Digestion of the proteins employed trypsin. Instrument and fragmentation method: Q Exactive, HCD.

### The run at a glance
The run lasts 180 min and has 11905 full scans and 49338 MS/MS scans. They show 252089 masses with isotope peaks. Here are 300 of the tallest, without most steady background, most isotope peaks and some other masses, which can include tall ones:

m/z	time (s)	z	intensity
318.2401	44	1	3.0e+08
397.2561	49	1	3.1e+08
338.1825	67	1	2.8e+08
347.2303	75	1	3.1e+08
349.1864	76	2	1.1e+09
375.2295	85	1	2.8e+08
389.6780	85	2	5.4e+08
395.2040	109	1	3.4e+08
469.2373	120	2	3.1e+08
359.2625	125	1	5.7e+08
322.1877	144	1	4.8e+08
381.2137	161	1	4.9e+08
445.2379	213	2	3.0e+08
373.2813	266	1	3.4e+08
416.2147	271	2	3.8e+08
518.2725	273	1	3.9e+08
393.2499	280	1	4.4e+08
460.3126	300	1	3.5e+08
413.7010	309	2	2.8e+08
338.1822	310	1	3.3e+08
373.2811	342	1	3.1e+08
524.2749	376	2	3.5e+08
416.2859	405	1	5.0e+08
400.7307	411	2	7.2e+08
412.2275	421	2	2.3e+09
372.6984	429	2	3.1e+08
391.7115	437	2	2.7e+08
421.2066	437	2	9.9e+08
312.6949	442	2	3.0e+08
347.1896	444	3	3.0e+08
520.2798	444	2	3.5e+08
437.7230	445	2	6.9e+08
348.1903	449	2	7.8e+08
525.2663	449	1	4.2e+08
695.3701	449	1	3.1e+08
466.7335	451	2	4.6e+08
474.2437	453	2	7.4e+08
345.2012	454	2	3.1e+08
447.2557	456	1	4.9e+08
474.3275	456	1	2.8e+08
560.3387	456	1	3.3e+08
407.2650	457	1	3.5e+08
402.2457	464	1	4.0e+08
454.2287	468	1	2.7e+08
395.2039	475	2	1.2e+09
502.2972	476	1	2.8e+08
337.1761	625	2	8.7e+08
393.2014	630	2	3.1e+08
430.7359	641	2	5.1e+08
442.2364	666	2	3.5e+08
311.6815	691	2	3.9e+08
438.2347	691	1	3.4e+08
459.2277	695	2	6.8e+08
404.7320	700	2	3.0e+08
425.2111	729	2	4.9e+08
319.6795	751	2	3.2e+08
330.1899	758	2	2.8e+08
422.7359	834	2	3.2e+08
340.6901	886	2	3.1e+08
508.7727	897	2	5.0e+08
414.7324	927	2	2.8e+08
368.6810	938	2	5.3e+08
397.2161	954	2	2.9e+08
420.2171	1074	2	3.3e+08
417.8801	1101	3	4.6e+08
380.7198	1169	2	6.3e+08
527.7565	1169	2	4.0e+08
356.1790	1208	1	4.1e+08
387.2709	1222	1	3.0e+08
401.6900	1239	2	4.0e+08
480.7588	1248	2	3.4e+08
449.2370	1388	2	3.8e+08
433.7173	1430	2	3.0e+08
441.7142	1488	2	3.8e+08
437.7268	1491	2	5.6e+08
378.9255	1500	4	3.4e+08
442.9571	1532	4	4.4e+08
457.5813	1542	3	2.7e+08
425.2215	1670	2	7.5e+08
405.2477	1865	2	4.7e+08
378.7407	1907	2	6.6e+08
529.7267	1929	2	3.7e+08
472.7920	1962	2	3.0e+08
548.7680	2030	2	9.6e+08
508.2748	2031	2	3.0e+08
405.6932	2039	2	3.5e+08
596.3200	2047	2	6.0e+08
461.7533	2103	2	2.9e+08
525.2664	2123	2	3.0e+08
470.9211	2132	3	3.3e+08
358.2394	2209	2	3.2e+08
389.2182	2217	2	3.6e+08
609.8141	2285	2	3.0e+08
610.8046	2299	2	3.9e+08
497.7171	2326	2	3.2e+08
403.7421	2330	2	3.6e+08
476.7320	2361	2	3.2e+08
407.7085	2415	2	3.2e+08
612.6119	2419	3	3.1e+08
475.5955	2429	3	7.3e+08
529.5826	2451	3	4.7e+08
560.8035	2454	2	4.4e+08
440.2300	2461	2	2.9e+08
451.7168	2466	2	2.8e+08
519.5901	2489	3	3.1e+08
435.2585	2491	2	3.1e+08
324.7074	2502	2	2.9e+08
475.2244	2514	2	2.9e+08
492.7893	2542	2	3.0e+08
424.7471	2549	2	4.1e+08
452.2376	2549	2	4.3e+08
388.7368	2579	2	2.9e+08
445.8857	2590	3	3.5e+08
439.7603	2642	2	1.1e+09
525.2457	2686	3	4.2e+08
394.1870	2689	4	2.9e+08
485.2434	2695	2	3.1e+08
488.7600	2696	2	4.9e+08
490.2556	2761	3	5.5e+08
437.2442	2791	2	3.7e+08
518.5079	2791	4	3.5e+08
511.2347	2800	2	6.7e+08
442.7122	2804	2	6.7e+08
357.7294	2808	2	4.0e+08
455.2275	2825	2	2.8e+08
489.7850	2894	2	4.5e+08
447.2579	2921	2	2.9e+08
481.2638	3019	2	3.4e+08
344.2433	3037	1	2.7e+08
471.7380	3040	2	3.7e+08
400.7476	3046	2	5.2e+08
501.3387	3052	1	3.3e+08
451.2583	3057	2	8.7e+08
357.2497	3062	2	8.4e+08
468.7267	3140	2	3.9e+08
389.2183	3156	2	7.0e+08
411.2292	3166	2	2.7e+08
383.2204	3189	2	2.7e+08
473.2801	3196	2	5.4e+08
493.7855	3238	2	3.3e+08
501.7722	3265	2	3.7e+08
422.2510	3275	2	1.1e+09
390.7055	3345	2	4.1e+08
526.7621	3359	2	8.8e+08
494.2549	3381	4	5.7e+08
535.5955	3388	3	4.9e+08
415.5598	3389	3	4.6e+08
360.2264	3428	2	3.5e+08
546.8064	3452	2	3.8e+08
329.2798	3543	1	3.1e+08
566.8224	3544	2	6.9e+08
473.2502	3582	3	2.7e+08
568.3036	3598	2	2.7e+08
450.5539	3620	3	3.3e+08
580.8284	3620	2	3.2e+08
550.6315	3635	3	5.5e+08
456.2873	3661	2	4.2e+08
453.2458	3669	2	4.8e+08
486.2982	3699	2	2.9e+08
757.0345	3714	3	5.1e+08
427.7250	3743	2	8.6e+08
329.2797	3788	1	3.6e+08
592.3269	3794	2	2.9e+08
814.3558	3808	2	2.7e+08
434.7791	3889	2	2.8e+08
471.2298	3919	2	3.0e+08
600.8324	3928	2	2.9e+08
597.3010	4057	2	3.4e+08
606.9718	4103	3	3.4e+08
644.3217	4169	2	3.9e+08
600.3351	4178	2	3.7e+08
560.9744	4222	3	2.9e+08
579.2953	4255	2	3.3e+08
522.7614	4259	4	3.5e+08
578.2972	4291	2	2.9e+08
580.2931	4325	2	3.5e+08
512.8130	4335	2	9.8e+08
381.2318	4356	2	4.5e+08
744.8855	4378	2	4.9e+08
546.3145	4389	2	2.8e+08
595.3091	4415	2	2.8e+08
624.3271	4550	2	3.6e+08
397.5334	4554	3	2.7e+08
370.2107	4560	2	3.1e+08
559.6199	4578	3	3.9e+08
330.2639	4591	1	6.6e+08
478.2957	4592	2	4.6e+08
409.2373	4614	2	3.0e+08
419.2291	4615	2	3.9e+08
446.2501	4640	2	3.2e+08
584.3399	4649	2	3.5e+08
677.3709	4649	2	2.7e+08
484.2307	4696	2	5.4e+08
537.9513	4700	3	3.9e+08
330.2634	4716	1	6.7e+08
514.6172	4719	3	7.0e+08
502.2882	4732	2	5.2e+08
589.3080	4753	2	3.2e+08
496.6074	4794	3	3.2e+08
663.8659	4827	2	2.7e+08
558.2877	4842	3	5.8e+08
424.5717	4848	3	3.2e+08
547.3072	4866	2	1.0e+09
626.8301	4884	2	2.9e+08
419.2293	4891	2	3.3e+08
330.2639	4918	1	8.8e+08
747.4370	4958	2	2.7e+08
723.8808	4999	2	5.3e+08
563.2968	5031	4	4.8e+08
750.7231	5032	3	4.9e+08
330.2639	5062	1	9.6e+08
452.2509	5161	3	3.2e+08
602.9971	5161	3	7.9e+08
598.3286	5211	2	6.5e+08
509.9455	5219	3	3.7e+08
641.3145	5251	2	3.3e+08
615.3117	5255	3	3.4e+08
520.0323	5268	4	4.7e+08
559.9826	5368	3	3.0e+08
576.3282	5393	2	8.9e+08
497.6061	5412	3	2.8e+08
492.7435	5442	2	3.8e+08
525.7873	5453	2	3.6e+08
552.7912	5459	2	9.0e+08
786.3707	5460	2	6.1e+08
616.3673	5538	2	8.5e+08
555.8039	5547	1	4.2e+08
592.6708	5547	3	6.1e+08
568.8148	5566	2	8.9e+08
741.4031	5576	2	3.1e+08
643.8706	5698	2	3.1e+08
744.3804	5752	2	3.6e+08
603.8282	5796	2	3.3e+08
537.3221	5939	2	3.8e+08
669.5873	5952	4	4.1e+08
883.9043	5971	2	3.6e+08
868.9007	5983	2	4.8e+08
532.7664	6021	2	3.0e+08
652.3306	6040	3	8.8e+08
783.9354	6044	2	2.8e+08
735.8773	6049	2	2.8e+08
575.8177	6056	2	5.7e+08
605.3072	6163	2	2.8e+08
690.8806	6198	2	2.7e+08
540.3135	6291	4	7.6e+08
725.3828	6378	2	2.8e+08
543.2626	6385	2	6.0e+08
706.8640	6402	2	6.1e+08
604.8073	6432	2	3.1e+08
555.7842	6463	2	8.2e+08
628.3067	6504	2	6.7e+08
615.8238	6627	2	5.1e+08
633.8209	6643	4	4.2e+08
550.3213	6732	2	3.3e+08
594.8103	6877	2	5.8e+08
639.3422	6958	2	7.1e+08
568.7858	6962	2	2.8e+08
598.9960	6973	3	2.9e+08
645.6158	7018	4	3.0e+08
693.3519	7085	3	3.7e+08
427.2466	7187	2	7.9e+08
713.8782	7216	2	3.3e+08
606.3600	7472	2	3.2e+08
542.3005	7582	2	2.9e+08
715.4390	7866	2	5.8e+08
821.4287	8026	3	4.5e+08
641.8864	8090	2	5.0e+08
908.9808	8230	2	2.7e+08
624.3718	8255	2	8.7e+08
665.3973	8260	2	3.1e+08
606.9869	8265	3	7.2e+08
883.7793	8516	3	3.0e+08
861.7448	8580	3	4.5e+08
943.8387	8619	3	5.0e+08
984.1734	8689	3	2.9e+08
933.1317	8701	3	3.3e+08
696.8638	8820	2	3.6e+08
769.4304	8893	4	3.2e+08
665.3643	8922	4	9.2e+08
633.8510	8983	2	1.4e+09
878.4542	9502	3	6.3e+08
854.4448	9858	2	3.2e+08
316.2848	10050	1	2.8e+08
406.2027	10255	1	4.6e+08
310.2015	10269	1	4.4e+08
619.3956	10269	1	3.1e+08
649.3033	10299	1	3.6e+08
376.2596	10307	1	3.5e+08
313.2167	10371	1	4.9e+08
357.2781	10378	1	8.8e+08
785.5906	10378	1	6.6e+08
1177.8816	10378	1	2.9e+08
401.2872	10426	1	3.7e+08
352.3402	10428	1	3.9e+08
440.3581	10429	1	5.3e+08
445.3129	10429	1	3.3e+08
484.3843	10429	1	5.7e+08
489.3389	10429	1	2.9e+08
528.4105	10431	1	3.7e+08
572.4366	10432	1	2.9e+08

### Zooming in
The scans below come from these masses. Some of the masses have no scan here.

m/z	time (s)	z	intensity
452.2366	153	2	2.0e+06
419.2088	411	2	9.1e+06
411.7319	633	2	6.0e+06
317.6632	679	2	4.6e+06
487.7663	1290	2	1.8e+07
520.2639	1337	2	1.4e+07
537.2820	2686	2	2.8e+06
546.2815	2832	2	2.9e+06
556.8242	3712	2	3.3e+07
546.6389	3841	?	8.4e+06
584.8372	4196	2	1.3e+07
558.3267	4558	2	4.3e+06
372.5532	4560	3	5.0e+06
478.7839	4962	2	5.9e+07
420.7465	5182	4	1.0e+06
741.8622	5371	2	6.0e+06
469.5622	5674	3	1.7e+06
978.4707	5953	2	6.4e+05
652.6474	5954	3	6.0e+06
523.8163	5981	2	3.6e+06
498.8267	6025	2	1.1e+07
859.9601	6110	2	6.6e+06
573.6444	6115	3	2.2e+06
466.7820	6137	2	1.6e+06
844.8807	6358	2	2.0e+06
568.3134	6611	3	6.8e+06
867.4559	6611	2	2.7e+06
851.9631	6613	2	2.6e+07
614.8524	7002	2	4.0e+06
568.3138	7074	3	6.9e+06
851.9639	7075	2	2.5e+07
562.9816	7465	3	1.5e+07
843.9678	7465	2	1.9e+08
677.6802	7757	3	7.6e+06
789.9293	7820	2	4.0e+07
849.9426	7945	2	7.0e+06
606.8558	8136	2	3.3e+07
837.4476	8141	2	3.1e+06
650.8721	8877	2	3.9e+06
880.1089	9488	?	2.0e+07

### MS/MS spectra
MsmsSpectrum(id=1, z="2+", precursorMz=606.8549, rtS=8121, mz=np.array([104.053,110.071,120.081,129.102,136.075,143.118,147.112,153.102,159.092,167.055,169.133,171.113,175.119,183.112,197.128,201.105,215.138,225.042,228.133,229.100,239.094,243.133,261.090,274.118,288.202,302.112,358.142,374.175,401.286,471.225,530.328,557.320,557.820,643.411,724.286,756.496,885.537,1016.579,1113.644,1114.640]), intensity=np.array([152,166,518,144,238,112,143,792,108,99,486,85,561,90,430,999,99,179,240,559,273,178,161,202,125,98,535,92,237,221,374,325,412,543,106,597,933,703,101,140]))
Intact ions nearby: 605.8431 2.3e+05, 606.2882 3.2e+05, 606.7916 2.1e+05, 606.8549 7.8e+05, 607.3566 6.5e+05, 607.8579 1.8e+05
Best match: VPMELIELIR, 0.99
Fragment ions: 201.105 [PM-CO internal]; 885.537 [y7]; 1016.579 [y8]; 756.496 [y6]; 175.119 [y1]; 229.100 [PM internal]; 643.411 [y5]; 358.142 [PME internal]; 169.133 [a2]; 197.128 [b2]; 557.820 [y9 2+ 13C]; 530.328 [y4]; 557.320 [y9 2+]; 401.286 [y3]; 471.225 [PMEL internal]; 243.133 [EL internal]; 261.090 [ME internal]; 104.053 [immonium M]; 288.202 [y2]; 215.138 [EL-CO internal]; 374.175 [MEL internal]

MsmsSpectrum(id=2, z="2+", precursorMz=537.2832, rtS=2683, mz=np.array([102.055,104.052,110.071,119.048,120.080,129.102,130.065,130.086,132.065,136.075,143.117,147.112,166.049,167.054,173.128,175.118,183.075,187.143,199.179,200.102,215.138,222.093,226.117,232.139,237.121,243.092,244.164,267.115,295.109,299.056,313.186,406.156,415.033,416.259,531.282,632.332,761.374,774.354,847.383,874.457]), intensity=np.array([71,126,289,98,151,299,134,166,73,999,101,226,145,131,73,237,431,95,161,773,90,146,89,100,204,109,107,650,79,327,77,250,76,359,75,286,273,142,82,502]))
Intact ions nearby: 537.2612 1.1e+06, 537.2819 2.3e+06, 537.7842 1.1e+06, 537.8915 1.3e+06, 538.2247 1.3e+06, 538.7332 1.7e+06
Best match: AQLETDALGR, 0.99
Fragment ions: 200.102 [b2]; 874.457 [y8]; 183.075 [b2-NH3]; 416.259 [y4]; 632.332 [y6]; 761.374 [y7]; 175.118 [y1]; 232.139 [y2]; 313.186 [b3]; 531.282 [y5]; 102.055 [immonium E]

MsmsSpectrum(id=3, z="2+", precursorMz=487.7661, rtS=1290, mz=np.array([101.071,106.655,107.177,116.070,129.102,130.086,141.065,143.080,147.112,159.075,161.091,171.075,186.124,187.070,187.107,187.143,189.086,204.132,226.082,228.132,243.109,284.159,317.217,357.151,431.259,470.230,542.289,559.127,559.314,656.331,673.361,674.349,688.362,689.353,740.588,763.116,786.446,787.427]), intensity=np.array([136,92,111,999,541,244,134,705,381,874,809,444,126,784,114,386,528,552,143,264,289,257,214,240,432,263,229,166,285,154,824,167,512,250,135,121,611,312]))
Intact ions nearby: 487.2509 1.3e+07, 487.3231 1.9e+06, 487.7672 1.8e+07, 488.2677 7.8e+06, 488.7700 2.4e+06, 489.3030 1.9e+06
Best match: STLNQNLGK, 0.99
Fragment ions: 673.361 [y6]; 161.091 [a2]; 786.446 [y7]; 204.132 [y2]; 129.102 [y1-H2O]; 189.086 [b2]; 171.075 [b2-H2O]; 431.259 [y4]; 147.112 [y1]; 243.109 [NQ internal]; 559.314 [y5]; 228.132 [LN internal]; 470.230 [LNQN internal]; 284.159 [b3-H2O]; 130.086 [y1-NH3]; 357.151 [NQN internal]; 542.289 [y5-NH3]; 317.217 [y3]; 656.331 [y6-NH3]; 101.071 [immonium Q]; 186.124 [y2-H2O]; 187.107 [y2-NH3]

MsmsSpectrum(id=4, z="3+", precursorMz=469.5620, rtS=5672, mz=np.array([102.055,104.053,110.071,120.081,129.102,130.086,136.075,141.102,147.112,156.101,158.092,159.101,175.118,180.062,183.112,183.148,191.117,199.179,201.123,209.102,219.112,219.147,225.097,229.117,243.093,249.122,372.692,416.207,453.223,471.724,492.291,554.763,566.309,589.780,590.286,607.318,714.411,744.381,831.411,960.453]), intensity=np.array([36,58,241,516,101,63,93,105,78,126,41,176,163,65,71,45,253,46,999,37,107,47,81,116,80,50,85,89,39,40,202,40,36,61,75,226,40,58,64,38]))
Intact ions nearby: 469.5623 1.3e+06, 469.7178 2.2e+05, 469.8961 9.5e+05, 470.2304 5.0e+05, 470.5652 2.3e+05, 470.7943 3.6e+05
Best match: DIAFESHN[Deamidated]GFLR, 0.99
Fragment ions: 201.123 [a2]; 120.081 [immonium F]; 191.117 [AF-CO internal]; 110.071 [immonium H]; 607.318 [y5]; 492.291 [y4]; 175.118 [y1]; 229.117 [b2]; 219.112 [AF internal]; 416.207 [y7 2+]; 372.692 [y6 2+]; 225.097 [SH internal]; 590.286 [y5-NH3]; 831.411 [y7]; 589.780 [y10 2+]; 744.381 [y6]; 158.092 [y1-NH3]; 471.724 [y8-H2O 2+]; 960.453 [y8]; 102.055 [immonium E]

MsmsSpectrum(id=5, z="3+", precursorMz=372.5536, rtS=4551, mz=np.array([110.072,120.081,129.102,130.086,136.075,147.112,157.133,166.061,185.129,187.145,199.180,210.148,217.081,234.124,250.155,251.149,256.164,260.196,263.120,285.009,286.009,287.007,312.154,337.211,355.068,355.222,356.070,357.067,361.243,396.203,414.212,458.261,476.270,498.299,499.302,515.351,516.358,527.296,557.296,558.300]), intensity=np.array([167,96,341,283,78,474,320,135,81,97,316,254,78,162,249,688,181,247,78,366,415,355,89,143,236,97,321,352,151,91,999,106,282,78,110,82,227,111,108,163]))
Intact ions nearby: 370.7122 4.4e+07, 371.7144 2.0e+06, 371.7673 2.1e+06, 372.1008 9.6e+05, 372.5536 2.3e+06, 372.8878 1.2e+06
Best match: LHYILDTLK, 0.99
Fragment ions: 414.212 [b3]; 251.149 [b2]; 147.112 [y1]; 129.102 [y1-H2O]; 130.086 [y1-NH3]; 476.270 [y4]; 260.196 [y2]; 110.072 [immonium H]; 361.243 [y3]; 527.296 [b4]; 499.302 [a4]; 458.261 [y4-H2O]; 396.203 [b3-H2O]; 136.075 [immonium Y]

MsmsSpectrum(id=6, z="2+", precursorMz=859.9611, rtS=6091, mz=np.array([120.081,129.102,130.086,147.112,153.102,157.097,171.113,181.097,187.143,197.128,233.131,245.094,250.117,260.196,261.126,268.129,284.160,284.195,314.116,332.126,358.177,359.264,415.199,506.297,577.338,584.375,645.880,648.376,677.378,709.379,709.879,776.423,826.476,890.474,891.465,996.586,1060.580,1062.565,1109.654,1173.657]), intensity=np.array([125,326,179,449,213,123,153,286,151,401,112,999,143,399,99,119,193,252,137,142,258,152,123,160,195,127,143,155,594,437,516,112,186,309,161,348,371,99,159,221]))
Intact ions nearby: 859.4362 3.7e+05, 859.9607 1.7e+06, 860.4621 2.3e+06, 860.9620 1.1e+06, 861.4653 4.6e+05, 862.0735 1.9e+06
Best match: ITSPM[Oxidation]LGLNQAAM[Oxidation]VLK, 0.99
Fragment ions: 677.378 [y13-CH4SO 2+]; 709.879 [y13 2+ 13C]; 147.112 [y1]; 709.379 [y13 2+]; 197.128 [b2-H2O]; 260.196 [y2]; 1060.580 [y10]; 996.586 [y10-CH4SO]; 129.102 [y1-H2O]; 890.474 [y8]; 358.177 [PM[Oxidation]L internal]; 284.195 [LGL internal]; 1173.657 [y11]; 577.338 [y5]; 284.160 [b3-H2O]; 826.476 [y8-CH4SO]; 130.086 [y1-NH3]; 506.297 [y4]; 648.376 [y6]; 359.264 [y3]; 187.143 [a2]; 332.126 [SPM[Oxidation] internal]; 314.116 [SPM[Oxidation]-H2O internal]; 584.375 [y6-CH4SO]; 415.199 [PM[Oxidation]LG internal]; 776.423 [y7]

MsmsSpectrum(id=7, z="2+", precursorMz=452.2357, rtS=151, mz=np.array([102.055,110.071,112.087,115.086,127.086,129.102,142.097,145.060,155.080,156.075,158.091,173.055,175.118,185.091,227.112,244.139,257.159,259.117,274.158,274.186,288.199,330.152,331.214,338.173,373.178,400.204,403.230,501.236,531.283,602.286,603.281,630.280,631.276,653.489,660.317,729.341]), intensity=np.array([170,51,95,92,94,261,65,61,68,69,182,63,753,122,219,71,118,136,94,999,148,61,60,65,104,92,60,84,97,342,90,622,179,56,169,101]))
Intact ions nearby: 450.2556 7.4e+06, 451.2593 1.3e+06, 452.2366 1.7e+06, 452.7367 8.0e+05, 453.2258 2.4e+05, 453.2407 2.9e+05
Best match: SREQEVR, 0.99
Fragment ions: 274.186 [y2]; 175.118 [y1]; 630.280 [b5]; 602.286 [a5]; 227.112 [b2-NH3]; 158.091 [y1-NH3]; 102.055 [immonium E]; 660.317 [y5]; 257.159 [y2-NH3]; 373.178 [b3]; 729.341 [b6]; 531.283 [y4]; 112.087 [immonium R-NH3]; 400.204 [y6-NH3 2+]; 501.236 [b4]; 244.139 [b2]; 403.230 [y3]

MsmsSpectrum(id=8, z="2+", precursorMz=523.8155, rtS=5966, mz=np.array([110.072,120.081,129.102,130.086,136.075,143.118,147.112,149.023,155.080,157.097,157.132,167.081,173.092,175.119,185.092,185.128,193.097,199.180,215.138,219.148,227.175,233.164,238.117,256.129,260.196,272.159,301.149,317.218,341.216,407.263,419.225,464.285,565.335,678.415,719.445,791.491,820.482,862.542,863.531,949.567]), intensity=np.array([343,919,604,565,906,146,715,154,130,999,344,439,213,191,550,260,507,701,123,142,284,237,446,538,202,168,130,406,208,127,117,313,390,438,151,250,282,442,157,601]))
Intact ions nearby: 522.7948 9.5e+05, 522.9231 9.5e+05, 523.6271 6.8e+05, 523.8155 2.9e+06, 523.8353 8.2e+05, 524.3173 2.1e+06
Best match: PSAILTFGLK, 0.99
Fragment ions: 157.097 [a2]; 120.081 [immonium F]; 147.112 [y1]; 199.180 [IL-CO internal]; 129.102 [y1-H2O]; 949.567 [y9]; 130.086 [y1-NH3]; 185.092 [b2]; 256.129 [b3]; 238.117 [b3-H2O]; 862.542 [y8]; 167.081 [b2-H2O]; 678.415 [y6]; 317.218 [y3]; 565.335 [y5]; 157.132 [AI-CO internal]; 464.285 [y4]; 227.175 [IL internal]; 185.128 [AI internal]; 260.196 [y2]; 272.159 [SAI internal]; 215.138 [LT internal]; 419.225 [LTFG internal]

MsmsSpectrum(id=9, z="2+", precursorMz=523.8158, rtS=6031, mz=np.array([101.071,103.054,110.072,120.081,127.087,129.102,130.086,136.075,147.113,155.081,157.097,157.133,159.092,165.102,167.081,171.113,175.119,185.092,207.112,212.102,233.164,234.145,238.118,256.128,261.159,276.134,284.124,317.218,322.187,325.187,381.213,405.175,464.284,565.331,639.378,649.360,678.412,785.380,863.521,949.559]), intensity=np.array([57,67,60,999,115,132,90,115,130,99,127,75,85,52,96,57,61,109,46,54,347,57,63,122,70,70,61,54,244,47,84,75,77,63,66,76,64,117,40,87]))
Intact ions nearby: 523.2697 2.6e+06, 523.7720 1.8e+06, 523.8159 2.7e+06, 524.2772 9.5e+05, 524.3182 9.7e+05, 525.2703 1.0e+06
The same precursor as scan 8. The peaks in common include scan 8's b2, b3, y1, y3, y4, y5, y6 and y9.
Best match: PSAILTFGLK, 0.99
Fragment ions: 120.081 [immonium F]; 129.102 [y1-H2O]; 147.113 [y1]; 157.097 [a2]; 256.128 [b3]; 185.092 [b2]; 167.081 [b2-H2O]; 130.086 [y1-NH3]; 949.559 [y9]; 464.284 [y4]; 678.412 [y6]; 565.331 [y5]; 238.118 [b3-H2O]; 171.113 [GL internal]; 317.218 [y3]

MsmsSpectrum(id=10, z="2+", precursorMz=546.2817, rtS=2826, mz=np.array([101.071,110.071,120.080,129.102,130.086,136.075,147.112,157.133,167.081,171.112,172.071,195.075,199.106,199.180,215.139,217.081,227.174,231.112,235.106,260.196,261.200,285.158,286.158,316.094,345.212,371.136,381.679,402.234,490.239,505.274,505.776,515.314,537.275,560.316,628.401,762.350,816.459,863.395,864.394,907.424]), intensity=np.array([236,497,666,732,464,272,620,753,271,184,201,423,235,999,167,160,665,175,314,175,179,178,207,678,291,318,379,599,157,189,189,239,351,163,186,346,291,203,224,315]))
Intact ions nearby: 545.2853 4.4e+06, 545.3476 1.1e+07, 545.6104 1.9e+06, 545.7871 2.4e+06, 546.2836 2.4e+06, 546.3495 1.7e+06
Best match: QM[Oxidation]GMLLGPTK, 0.95
Fragment ions: 129.102 [y1-H2O]; 316.094 [b3-NH3]; 147.112 [y1]; 402.234 [y4]; 130.086 [y1-NH3]; 537.275 [p-H2O 2+]; 816.459 [y8]; 345.212 [y3]; 515.314 [y5]; 101.071 [a1]; 628.401 [y6]

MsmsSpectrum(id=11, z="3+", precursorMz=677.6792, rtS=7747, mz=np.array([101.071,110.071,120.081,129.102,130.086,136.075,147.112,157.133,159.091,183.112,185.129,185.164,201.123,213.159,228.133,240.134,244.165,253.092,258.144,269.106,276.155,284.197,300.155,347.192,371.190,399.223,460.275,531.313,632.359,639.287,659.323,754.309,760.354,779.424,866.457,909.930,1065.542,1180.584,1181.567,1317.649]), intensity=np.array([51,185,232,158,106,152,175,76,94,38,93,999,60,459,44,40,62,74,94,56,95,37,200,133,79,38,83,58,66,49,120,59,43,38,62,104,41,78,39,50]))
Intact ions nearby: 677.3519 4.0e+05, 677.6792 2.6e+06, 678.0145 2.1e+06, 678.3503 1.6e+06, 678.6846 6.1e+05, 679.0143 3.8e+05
Best match: VLADIAMHDAQSFTALAEK, 0.99
Fragment ions: 185.164 [a2]; 213.159 [b2]; 120.081 [immonium F]; 300.155 [LAD internal]; 110.071 [immonium H]; 147.112 [y1]; 129.102 [y1-H2O]; 347.192 [y3]; 659.323 [y12 2+]; 130.086 [y1-NH3]; 909.930 [y17 2+]; 276.155 [y2]; 258.144 [y2-H2O]; 185.129 [LA internal]; 460.275 [y4]; 371.190 [ADIA internal]; 1180.584 [y11]; 157.133 [LA-CO internal]; 253.092 [HD internal]; 632.359 [y6]; 866.457 [y8]; 531.313 [y5]; 269.106 [MH internal]; 101.071 [immonium Q]; 1317.649 [y12]; 760.354 [y14 2+]; 1065.542 [y10]; 779.424 [y7]; 399.223 [b4]; 284.197 [b3]

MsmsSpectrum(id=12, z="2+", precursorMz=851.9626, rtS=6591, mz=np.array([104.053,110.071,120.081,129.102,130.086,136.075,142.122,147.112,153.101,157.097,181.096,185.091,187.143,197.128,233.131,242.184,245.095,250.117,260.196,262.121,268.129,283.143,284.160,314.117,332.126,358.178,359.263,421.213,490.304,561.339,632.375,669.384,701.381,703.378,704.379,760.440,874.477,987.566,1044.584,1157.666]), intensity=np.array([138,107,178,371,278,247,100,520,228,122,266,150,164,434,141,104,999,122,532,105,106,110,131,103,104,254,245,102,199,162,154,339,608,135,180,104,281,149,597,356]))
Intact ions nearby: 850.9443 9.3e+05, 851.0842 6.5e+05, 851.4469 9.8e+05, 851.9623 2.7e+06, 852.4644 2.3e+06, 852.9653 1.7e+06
Relative to scan 6, the neutral mass is about 16.00 Da lighter. Shared peaks include that scan's y1, y2 and y3. Moved by the same mass: scan 6's y4 to 490.304, y5 to 561.339, y6 to 632.375, y7 to 760.440, y8 to 874.477.
Best match: ITSPM[Oxidation]LGLNQAAMVLK, 0.99
Fragment ions: 245.095 [PM[Oxidation] internal]; 701.381 [y13 2+]; 1044.584 [y10]; 260.196 [y2]; 147.112 [y1]; 197.128 [b2-H2O]; 129.102 [y1-H2O]; 1157.666 [y11]; 669.384 [y13-CH4SO 2+]; 874.477 [y8]; 130.086 [y1-NH3]; 358.178 [PM[Oxidation]L internal]; 359.263 [y3]; 490.304 [y4]; 187.143 [a2]; 561.339 [y5]; 632.375 [y6]; 185.091 [SP internal]; 987.566 [y9]; 104.053 [immonium M]; 284.160 [b3-H2O]; 157.097 [SP-CO internal]; 332.126 [SPM[Oxidation] internal]; 760.440 [y7]; 242.184 [y2-H2O]; 314.117 [SPM[Oxidation]-H2O internal]

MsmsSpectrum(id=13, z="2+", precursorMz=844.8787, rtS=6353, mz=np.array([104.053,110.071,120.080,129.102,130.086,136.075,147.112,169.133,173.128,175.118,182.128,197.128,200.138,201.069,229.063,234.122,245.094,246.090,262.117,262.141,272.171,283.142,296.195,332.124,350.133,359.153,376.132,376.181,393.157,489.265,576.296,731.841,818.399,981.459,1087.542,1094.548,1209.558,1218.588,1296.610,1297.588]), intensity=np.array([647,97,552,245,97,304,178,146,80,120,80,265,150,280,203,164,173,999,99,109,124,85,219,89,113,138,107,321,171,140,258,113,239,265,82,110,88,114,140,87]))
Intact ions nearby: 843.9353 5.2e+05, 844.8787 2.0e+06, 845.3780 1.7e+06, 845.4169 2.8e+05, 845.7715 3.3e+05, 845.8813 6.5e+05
Best match: MNFSDLYNQSINDK, 0.99
Fragment ions: 246.090 [b2]; 104.053 [immonium M]; 120.080 [immonium F]; 376.181 [y3]; 136.075 [immonium Y]; 981.459 [y8]; 576.296 [y5]; 129.102 [y1-H2O]; 818.399 [y7]; 229.063 [b2-NH3]; 147.112 [y1]; 393.157 [b3]; 234.122 [NF-CO internal]; 1296.610 [y11]; 489.265 [y4]; 359.153 [y3-NH3]; 350.133 [FSD internal]; 1094.548 [y9]; 262.141 [y2]; 376.132 [b3-NH3]; 262.117 [NF internal]; 130.086 [y1-NH3]; 332.124 [FSD-H2O internal]

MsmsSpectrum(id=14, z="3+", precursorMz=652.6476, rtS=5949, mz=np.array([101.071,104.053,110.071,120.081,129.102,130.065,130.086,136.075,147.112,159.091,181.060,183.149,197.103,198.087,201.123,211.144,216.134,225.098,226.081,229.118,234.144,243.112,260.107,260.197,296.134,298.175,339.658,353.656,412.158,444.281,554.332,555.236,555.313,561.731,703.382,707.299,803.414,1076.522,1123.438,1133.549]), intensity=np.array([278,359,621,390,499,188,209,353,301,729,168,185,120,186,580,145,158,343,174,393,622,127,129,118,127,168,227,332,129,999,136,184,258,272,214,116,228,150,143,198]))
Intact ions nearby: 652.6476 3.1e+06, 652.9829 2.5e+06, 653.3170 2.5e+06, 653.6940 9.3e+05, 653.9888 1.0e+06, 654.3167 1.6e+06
Best match: QNWASHVSDDLMQPLSK, 0.90
Fragment ions: 444.281 [y4]; 159.091 [immonium W]; 234.144 [y2]; 110.071 [immonium H]; 201.123 [LS internal]; 129.102 [y1-H2O]; 229.118 [DL internal]; 104.053 [immonium M]; 225.098 [b2-H2O]; 353.656 [b6-H2O 2+]; 147.112 [y1]; 101.071 [a1]; 561.731 [b10-H2O 2+]; 555.313 [y5-NH3]; 703.382 [y6]; 130.086 [y1-NH3]; 1133.549 [y10]; 183.149 [PL-CO internal]; 226.081 [b2-NH3]; 298.175 [PLS internal]; 216.134 [y2-H2O]; 211.144 [PL internal]; 1123.438 [b10-NH3]; 554.332 [y5-H2O]; 412.158 [b3-NH3]; 260.107 [MQ internal]; 296.134 [ASH internal]

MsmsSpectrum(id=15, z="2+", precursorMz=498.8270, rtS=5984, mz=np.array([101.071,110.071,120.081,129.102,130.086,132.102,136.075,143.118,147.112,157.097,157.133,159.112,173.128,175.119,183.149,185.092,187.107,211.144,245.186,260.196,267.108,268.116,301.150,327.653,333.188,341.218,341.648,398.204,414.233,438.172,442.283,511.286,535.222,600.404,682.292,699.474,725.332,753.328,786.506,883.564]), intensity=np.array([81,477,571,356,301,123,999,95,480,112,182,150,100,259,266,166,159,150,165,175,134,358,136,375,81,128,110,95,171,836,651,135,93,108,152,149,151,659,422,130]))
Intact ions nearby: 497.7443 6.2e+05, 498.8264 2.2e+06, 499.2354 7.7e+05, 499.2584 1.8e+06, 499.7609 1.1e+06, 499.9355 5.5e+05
Best match: LPSVNLILK, 0.99
Fragment ions: 442.283 [y8 2+]; 147.112 [y1]; 786.506 [y7]; 129.102 [y1-H2O]; 130.086 [y1-NH3]; 183.149 [a2]; 260.196 [y2]; 414.233 [SVNL internal]; 211.144 [b2]; 699.474 [y6]; 301.150 [SVN internal]; 511.286 [b5]; 883.564 [y8]; 341.218 [NLI internal]; 600.404 [y5]; 398.204 [PSVN internal]

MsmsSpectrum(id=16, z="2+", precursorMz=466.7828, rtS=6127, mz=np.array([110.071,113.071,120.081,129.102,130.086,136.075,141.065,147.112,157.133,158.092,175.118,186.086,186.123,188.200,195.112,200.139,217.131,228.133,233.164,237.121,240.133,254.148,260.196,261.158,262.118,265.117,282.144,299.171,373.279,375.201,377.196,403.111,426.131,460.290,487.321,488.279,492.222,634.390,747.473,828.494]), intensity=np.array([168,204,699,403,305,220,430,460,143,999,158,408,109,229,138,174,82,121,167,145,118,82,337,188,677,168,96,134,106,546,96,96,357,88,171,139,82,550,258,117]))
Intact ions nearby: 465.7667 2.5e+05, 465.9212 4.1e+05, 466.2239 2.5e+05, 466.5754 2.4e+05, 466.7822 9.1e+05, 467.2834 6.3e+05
Best match: NAFINLIK, 0.55 / NAIFNLIK, 0.40
The order of two neighbouring residues is in doubt.
Fragment ions for the first candidate: 158.092 [a2]; 120.081 [immonium F]; 375.201 [FIN internal]; 147.112 [y1]; 186.086 [b2]; 129.102 [y1-H2O]; 260.196 [y2]; 130.086 [y1-NH3]; 747.473 [y6]; 487.321 [y4]; 373.279 [y3]

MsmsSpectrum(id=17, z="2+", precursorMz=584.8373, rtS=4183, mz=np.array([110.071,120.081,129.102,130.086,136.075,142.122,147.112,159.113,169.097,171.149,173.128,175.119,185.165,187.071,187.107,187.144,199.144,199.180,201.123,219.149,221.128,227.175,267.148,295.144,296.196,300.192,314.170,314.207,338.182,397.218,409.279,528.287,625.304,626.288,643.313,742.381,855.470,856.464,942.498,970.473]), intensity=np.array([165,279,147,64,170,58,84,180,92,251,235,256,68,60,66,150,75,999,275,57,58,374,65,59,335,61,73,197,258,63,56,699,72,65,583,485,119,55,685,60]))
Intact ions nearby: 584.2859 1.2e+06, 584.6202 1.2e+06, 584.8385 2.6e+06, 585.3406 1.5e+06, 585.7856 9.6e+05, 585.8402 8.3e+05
Best match: IISLVDGGPAAR, 0.99
Fragment ions: 199.180 [a2]; 528.287 [y6]; 942.498 [y10]; 643.313 [y7]; 742.381 [y8]; 227.175 [b2]; 296.196 [b3-H2O]; 201.123 [IS internal]; 175.119 [y1]; 173.128 [IS-CO internal]; 314.207 [b3]; 855.470 [y9]; 169.097 [PA internal]; 625.304 [y7-H2O]; 626.288 [y7-NH3]; 397.218 [y4-NH3]; 300.192 [SLV internal]; 409.279 [b4-H2O]

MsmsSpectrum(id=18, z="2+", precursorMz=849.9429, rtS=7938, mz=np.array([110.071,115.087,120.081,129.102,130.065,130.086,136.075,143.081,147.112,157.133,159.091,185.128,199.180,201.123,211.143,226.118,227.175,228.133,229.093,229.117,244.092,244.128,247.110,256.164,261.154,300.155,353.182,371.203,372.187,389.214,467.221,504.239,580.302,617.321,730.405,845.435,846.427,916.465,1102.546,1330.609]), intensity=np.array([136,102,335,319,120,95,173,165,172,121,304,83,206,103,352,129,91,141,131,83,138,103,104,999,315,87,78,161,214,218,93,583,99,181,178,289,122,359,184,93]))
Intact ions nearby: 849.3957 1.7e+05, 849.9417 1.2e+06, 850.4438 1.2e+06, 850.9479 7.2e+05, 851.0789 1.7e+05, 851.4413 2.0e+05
Best match: AAILNNWADLIDQNK, 0.99
Fragment ions: 256.164 [b3]; 504.239 [y4]; 916.465 [y8]; 129.102 [y1-H2O]; 261.154 [y2]; 159.091 [immonium W]; 845.435 [y7]; 389.214 [y3]; 372.187 [y3-NH3]; 199.180 [IL-CO internal]; 1102.546 [y9]; 617.321 [y5]; 730.405 [y6]; 147.112 [y1]; 143.081 [b2]; 371.203 [y3-H2O]; 228.133 [LN internal]; 244.092 [DQ internal]; 229.093 [NN internal]; 157.133 [AI-CO internal]; 244.128 [y2-NH3]; 201.123 [DL-CO internal]; 115.087 [a2]; 580.302 [b6-NH3]; 130.086 [y1-NH3]; 227.175 [IL internal]; 300.155 [ADL internal]; 185.128 [AI internal]; 229.117 [DL internal]

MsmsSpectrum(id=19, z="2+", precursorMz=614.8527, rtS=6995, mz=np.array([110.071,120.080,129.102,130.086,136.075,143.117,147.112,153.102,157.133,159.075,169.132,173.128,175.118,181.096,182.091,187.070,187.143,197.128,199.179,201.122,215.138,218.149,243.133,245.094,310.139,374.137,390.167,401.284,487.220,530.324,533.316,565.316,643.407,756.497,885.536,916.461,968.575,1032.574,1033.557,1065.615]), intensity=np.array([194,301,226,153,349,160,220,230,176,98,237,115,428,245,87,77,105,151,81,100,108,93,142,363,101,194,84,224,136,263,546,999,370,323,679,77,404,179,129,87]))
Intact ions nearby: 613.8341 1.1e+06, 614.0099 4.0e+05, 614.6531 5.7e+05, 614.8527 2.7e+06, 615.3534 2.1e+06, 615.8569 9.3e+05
Against scan 1, this peptide measures about 16.00 Da heavier. The peaks in common include that scan's b2, y1, y3, y4, y5, y6 and y7. Moved by the same mass, divided by the ion's charge: that scan's y8 to 1032.574, y9 2+ to 565.316.
Best match: VPM[Oxidation]ELIELIR, 0.99
Fragment ions: 565.316 [y9 2+]; 885.536 [y7]; 533.316 [y9-CH4SO 2+]; 175.118 [y1]; 968.575 [y8-CH4SO]; 643.407 [y5]; 245.094 [PM[Oxidation] internal]; 756.497 [y6]; 530.324 [y4]; 169.132 [a2]; 401.284 [y3]; 374.137 [PM[Oxidation]E internal]; 1032.574 [y8]; 197.128 [b2]; 243.133 [EL internal]; 487.220 [PM[Oxidation]EL internal]; 215.138 [EL-CO internal]; 390.167 [M[Oxidation]EL internal]

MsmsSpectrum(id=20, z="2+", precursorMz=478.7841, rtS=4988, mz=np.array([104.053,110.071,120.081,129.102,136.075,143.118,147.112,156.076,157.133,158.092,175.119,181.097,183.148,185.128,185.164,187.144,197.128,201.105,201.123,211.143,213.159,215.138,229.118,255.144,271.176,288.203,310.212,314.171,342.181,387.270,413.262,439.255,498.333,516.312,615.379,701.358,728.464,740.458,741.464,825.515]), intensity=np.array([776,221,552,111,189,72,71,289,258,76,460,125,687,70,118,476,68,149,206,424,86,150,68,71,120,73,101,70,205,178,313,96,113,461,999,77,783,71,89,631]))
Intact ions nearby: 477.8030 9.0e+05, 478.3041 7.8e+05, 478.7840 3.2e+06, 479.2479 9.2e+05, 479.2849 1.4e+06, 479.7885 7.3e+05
Best match: MPLVEVIR, 0.99
Fragment ions: 615.379 [y5]; 728.464 [y6]; 104.053 [immonium M]; 183.148 [PL-CO internal]; 825.515 [y7]; 516.312 [y4]; 175.119 [y1]; 211.143 [PL internal]; 413.262 [y7 2+]; 201.123 [VE-CO internal]; 342.181 [b3]; 387.270 [y3]; 201.105 [a2]; 271.176 [y2-NH3]; 185.164 [LV-CO internal]; 310.212 [PLV internal]; 439.255 [PLVE internal]; 213.159 [LV internal]; 158.092 [y1-NH3]; 288.203 [y2]; 229.118 [VE internal]

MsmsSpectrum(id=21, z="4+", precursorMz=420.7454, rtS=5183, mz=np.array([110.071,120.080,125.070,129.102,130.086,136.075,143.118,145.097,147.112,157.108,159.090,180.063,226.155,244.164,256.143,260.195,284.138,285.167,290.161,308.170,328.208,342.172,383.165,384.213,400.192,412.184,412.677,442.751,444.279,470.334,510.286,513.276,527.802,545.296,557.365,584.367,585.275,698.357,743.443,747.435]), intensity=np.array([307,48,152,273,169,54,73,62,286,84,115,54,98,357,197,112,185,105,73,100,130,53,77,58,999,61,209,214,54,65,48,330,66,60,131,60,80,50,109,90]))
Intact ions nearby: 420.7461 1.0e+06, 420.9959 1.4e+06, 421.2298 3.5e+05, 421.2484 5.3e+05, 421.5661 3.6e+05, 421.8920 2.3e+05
Best match: RQDLIGLHYNPLIK, 0.99
Fragment ions: 400.192 [b3]; 513.276 [b4]; 110.071 [immonium H]; 147.112 [y1]; 129.102 [y1-H2O]; 442.751 [y7 2+]; 130.086 [y1-NH3]; 260.195 [y2]; 285.167 [b2]; 308.170 [GLH internal]; 747.435 [y6]; 383.165 [b3-NH3]; 527.802 [y9 2+]; 470.334 [y4]; 136.075 [immonium Y]

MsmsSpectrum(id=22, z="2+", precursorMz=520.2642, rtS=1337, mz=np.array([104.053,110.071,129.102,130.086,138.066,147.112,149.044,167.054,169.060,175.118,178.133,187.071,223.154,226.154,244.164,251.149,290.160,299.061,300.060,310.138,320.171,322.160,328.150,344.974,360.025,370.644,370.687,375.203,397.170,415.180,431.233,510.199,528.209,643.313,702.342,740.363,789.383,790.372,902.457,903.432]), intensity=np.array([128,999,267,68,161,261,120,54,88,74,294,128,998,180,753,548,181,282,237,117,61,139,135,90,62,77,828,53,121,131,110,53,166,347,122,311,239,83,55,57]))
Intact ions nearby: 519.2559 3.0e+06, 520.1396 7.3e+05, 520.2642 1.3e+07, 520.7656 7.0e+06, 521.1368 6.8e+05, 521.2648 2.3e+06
Best match: HISPETMPK, 0.99
Fragment ions: 110.071 [immonium H]; 223.154 [a2]; 244.164 [y2]; 251.149 [b2]; 129.102 [y1-H2O]; 147.112 [y1]; 789.383 [y7]; 226.154 [y2-H2O]; 328.150 [PET internal]; 415.180 [SPET internal]; 104.053 [immonium M]; 702.342 [y6]; 310.138 [PET-H2O internal]; 130.086 [y1-NH3]; 320.171 [b3-H2O]; 902.457 [y8]; 375.203 [y3]

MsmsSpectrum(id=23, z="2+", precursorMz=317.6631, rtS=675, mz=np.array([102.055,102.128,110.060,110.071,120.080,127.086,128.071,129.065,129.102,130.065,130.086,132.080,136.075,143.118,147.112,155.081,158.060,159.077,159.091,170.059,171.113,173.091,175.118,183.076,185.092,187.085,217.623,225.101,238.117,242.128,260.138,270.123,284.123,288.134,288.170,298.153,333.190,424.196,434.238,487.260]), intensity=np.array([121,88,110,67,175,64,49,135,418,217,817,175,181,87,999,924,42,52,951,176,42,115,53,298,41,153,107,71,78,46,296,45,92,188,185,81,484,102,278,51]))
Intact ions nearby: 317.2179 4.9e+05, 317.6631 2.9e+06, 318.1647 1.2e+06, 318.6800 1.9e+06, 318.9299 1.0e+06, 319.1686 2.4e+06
Best match: none found

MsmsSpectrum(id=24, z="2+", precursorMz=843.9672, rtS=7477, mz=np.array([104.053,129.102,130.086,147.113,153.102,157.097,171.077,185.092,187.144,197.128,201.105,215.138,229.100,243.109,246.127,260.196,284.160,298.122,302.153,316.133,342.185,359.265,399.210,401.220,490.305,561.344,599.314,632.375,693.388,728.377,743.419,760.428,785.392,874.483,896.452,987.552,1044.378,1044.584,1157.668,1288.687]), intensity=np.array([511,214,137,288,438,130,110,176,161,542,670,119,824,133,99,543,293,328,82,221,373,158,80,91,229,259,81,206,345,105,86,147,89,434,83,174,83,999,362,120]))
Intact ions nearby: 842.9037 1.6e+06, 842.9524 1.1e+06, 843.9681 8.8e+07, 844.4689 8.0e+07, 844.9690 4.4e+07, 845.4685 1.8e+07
Against scan 12, this peptide measures about 15.99 Da lighter. Shared peaks include scan 12's y4, y5, y6, y7, y8, y9, y10 and y11. Moved by the same mass, divided by the ion's charge: scan 12's y13 2+ to 693.388.
Best match: ITSPMLGLNQAAMVLK, 0.99
Fragment ions: 1044.584 [y10]; 229.100 [PM internal]; 201.105 [PM-CO internal]; 260.196 [y2]; 197.128 [b2-H2O]; 104.053 [immonium M]; 874.483 [y8]; 342.185 [PML internal]; 1157.668 [y11]; 693.388 [y13 2+]; 298.122 [SPM-H2O internal]; 284.160 [b3-H2O]; 147.113 [y1]; 561.344 [y5]; 490.305 [y4]; 316.133 [SPM internal]; 129.102 [y1-H2O]; 632.375 [y6]; 185.092 [SP internal]; 987.552 [y9]; 187.144 [a2]; 359.265 [y3]; 760.428 [y7]; 130.086 [y1-NH3]; 243.109 [NQ internal]; 157.097 [SP-CO internal]; 1288.687 [y12]; 215.138 [b2]; 728.377 [y14-NH3 2+]; 743.419 [y7-NH3]; 302.153 [MLG internal]

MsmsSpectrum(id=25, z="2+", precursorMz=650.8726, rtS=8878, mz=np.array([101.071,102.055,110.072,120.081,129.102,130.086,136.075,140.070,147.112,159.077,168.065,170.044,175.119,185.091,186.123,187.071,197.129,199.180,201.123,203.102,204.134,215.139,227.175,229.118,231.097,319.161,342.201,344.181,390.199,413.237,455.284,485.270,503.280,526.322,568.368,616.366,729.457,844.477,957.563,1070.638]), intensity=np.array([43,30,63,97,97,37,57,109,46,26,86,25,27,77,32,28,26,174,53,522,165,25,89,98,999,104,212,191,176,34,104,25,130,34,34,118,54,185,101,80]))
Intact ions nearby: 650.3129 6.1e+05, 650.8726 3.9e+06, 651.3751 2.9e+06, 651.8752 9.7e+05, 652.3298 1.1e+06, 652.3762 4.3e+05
Best match: TELIDILLADGK, 0.99
Fragment ions: 231.097 [b2]; 203.102 [a2]; 342.201 [LID internal]; 344.181 [b3]; 844.477 [y8]; 390.199 [y4]; 199.180 [LI-CO internal]; 204.134 [y2]; 503.280 [y5]; 616.366 [y6]; 319.161 [y3]; 455.284 [LIDI internal]; 957.563 [y9]; 229.118 [ID internal]; 129.102 [y1-H2O]; 227.175 [LI internal]; 1070.638 [y10]; 729.457 [y7]; 201.123 [ID-CO internal]; 147.112 [y1]; 130.086 [y1-NH3]; 413.237 [LLAD internal]; 186.123 [y2-H2O]; 102.055 [immonium E]; 187.071 [AD internal]; 159.077 [AD-CO internal]; 485.270 [y5-H2O]

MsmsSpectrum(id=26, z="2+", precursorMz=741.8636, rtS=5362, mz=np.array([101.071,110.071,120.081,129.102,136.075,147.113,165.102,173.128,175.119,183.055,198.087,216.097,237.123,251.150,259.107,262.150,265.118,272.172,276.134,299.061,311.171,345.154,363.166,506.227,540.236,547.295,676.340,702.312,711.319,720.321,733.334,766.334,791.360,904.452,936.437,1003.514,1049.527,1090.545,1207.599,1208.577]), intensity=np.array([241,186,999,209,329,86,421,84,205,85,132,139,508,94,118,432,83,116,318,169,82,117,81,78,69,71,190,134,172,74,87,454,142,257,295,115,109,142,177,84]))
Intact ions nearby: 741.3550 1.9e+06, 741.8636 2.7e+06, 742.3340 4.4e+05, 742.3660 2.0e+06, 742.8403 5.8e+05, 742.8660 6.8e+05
Best match: FQSALGLPEYDSR, 0.99
Fragment ions: 120.081 [immonium F]; 766.334 [y6]; 262.150 [y2]; 136.075 [immonium Y]; 276.134 [b2]; 936.437 [y8]; 101.071 [immonium Q]; 175.119 [y1]; 1207.599 [y11]; 216.097 [QS internal]; 198.087 [QS-H2O internal]; 259.107 [b2-NH3]; 345.154 [b3-H2O]; 1049.527 [y9]; 363.166 [b3]; 540.236 [y4]

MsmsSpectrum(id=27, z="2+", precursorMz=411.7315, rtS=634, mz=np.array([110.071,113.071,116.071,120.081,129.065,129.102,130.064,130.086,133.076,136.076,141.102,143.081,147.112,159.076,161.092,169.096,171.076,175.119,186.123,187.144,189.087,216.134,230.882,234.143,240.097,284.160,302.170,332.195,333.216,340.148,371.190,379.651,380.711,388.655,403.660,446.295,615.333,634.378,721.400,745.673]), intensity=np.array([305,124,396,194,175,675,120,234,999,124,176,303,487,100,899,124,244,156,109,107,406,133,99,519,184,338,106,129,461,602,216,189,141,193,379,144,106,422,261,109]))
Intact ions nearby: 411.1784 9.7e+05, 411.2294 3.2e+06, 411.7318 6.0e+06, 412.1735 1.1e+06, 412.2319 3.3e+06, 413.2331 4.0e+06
Best match: TSSTLVSK, 0.95
Fragment ions: 161.092 [a2]; 129.102 [y1-H2O]; 234.143 [y2]; 147.112 [y1]; 333.216 [y3]; 634.378 [y6]; 189.087 [b2]; 284.160 [STL-H2O internal]; 721.400 [y7]; 171.076 [b2-H2O]; 130.086 [y1-NH3]; 446.295 [y4]; 216.134 [y2-H2O]; 302.170 [STL internal]

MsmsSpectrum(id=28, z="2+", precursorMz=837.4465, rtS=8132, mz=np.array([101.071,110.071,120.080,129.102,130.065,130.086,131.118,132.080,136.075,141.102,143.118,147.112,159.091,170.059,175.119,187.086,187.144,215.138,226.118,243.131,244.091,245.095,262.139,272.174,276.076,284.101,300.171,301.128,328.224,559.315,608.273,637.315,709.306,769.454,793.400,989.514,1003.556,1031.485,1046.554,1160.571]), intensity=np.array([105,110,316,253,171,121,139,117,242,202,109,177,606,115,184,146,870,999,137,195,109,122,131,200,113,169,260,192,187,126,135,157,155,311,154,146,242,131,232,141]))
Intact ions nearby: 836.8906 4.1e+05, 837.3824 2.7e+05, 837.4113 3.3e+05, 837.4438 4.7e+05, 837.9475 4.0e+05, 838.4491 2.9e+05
Best match: TILWNGPVGVFEVDK, 0.99
Fragment ions: 215.138 [b2]; 187.144 [a2]; 159.091 [immonium W]; 120.080 [immonium F]; 300.171 [LW internal]; 129.102 [y1-H2O]; 1046.554 [y10]; 272.174 [LW-CO internal]; 301.128 [WN internal]; 328.224 [b3]; 147.112 [y1]; 637.315 [y5]; 793.400 [y7]; 989.514 [y9]; 262.139 [y2]; 130.086 [y1-NH3]

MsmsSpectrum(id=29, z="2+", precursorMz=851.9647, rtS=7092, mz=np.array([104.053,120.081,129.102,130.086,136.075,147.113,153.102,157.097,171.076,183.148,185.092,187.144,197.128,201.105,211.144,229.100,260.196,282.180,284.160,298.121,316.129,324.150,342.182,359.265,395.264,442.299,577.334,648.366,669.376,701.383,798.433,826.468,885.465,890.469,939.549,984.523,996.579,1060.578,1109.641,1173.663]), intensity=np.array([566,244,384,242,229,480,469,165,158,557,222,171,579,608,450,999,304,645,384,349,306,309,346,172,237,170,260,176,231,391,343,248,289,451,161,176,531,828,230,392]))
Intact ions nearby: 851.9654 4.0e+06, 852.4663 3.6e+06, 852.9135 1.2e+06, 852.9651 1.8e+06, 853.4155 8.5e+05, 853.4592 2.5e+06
The same precursor as scan 12, but 8 min later. A modification may sit on another residue here, which would move the fragments between the two sites. The peaks in common include scan 12's y1, y2, y3 and y13 2+.
Best match: ITSPMLGLNQAAM[Oxidation]VLK, 0.99
Fragment ions: 1060.578 [y10]; 197.128 [b2-H2O]; 104.053 [immonium M]; 996.579 [y10-CH4SO]; 147.113 [y1]; 890.469 [y8]; 1173.663 [y11]; 701.383 [y13 2+]; 129.102 [y1-H2O]; 284.160 [b3-H2O]; 298.121 [SPM-H2O internal]; 342.182 [PML internal]; 316.129 [SPM internal]; 260.196 [y2]; 577.334 [y5]; 130.086 [y1-NH3]; 648.366 [y6]; 359.265 [y3]; 187.144 [a2]; 442.299 [y4-CH4SO]

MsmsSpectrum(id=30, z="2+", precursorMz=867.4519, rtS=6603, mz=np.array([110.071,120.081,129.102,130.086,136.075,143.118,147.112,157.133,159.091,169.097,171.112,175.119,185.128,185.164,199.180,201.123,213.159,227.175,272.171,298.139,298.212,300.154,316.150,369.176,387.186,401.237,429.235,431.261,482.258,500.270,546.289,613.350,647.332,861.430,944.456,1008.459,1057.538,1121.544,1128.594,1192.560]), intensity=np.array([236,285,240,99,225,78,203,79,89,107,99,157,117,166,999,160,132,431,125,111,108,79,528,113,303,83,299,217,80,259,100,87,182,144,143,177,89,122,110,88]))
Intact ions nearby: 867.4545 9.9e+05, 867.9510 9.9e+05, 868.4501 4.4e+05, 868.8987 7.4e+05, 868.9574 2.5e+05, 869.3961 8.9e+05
Best match: IISDLAIM[Oxidation]DVTDNGLK, 0.90 / IISDALIM[Oxidation]DVTDNGLK, 0.05
The order of two neighbouring residues is in doubt.
Fragment ions for the first candidate: 199.180 [a2]; 316.150 [ISD internal]; 227.175 [b2]; 387.186 [SDLA internal]; 429.235 [b4]; 129.102 [y1-H2O]; 431.261 [y4]; 147.112 [y1]; 647.332 [y6]; 1008.459 [y9]; 201.123 [IS internal]; 861.430 [y8]; 1121.544 [y10]; 185.128 [LA internal]; 298.139 [ISD-H2O internal]; 298.212 [LAI internal]; 546.289 [y5]; 171.112 [GL internal]; 130.086 [y1-NH3]; 613.350 [b6]; 401.237 [a4]; 300.154 [DLA internal]; 157.133 [LA-CO internal]; 143.118 [GL-CO internal]

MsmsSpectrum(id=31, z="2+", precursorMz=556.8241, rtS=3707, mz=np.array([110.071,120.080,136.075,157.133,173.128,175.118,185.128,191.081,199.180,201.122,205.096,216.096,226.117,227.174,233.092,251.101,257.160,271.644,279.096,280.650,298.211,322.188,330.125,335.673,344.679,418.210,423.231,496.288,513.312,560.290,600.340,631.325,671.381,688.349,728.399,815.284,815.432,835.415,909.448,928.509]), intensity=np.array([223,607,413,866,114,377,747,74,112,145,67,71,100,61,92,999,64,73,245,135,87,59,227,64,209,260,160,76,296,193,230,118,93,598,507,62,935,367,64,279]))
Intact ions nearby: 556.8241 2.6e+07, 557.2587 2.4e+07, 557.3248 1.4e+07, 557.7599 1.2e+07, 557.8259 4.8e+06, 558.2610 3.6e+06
Best match: ALLSGASPQLR, 0.99
Fragment ions: 815.432 [y8]; 157.133 [a2]; 185.128 [b2]; 728.399 [y7]; 175.118 [y1]; 928.509 [y9]; 600.340 [b7]; 201.122 [LS internal]; 173.128 [LS-CO internal]; 199.180 [LL-CO internal]; 226.117 [PQ internal]; 671.381 [y6]; 298.211 [b3]; 496.288 [y4-NH3]; 216.096 [SGA internal]; 227.174 [LL internal]

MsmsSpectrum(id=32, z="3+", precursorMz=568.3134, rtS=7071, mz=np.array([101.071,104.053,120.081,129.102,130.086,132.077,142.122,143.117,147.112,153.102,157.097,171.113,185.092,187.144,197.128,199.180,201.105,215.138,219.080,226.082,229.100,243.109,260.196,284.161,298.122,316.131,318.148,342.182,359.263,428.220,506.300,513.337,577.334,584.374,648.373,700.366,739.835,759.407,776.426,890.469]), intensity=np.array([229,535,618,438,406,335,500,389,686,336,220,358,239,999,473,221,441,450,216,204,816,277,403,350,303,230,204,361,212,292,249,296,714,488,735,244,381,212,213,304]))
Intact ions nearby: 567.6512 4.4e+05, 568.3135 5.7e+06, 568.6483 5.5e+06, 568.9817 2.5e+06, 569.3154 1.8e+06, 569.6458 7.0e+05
The same neutral mass as scan 29, at another charge and at about the same time. Shared peaks include scan 29's y1, y2, y3, y5, y6 and y8.
Best match: ITSPMLGLNQAAM[Oxidation]VLK, 0.99
Fragment ions: 187.144 [a2]; 229.100 [PM internal]; 648.373 [y6]; 577.334 [y5]; 147.112 [y1]; 104.053 [immonium M]; 584.374 [y6-CH4SO]; 197.128 [b2-H2O]; 215.138 [b2]; 201.105 [PM-CO internal]; 129.102 [y1-H2O]; 130.086 [y1-NH3]; 260.196 [y2]; 143.117 [LG-CO internal]; 342.182 [PML internal]; 171.113 [LG internal]; 284.161 [b3-H2O]; 890.469 [y8]; 298.122 [SPM-H2O internal]; 513.337 [y5-CH4SO]; 243.109 [NQ internal]; 506.300 [y4]; 700.366 [b7]; 185.092 [SP internal]; 316.131 [SPM internal]; 101.071 [immonium Q]; 157.097 [SP-CO internal]; 219.080 [AM[Oxidation] internal]; 776.426 [y7]; 759.407 [y7-NH3]; 359.263 [y3]; 318.148 [AM[Oxidation]V internal]

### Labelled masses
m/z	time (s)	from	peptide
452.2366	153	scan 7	SREQEVR
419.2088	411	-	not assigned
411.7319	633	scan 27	TSSTLVSK
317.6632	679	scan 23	not assigned
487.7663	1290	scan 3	STLNQNLGK
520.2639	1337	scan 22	HISPETMPK
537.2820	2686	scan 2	AQLETDALGR
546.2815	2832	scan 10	QM[Oxidation]GMLLGPTK
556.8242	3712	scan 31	ALLSGASPQLR
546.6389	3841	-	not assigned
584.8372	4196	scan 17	IISLVDGGPAAR
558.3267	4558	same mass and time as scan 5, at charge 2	LHYILDTLK
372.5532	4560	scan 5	LHYILDTLK
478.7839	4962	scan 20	MPLVEVIR
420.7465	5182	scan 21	RQDLIGLHYNPLIK
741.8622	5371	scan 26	FQSALGLPEYDSR
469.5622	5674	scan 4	DIAFESHN[Deamidated]GFLR
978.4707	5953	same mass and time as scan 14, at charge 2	QNWASHVSDDLMQPLSK
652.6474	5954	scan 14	QNWASHVSDDLMQPLSK
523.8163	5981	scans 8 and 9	PSAILTFGLK
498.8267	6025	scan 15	LPSVNLILK
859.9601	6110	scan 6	ITSPM[Oxidation]LGLNQAAM[Oxidation]VLK
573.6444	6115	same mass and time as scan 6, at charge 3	ITSPM[Oxidation]LGLNQAAM[Oxidation]VLK
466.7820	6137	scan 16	NAFINLIK (uncertain)
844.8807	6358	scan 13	MNFSDLYNQSINDK
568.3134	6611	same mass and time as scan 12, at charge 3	ITSPM[Oxidation]LGLNQAAMVLK
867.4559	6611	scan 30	IISDLAIM[Oxidation]DVTDNGLK
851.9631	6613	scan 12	ITSPM[Oxidation]LGLNQAAMVLK
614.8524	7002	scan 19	VPM[Oxidation]ELIELIR
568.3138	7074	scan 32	ITSPMLGLNQAAM[Oxidation]VLK
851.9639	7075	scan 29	ITSPMLGLNQAAM[Oxidation]VLK
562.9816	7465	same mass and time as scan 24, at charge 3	ITSPMLGLNQAAMVLK
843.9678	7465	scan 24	ITSPMLGLNQAAMVLK
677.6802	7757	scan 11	VLADIAMHDAQSFTALAEK
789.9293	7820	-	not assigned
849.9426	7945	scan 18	AAILNNWADLIDQNK
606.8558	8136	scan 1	VPMELIELIR
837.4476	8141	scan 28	TILWNGPVGVFEVDK
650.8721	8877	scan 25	TELIDILLADGK
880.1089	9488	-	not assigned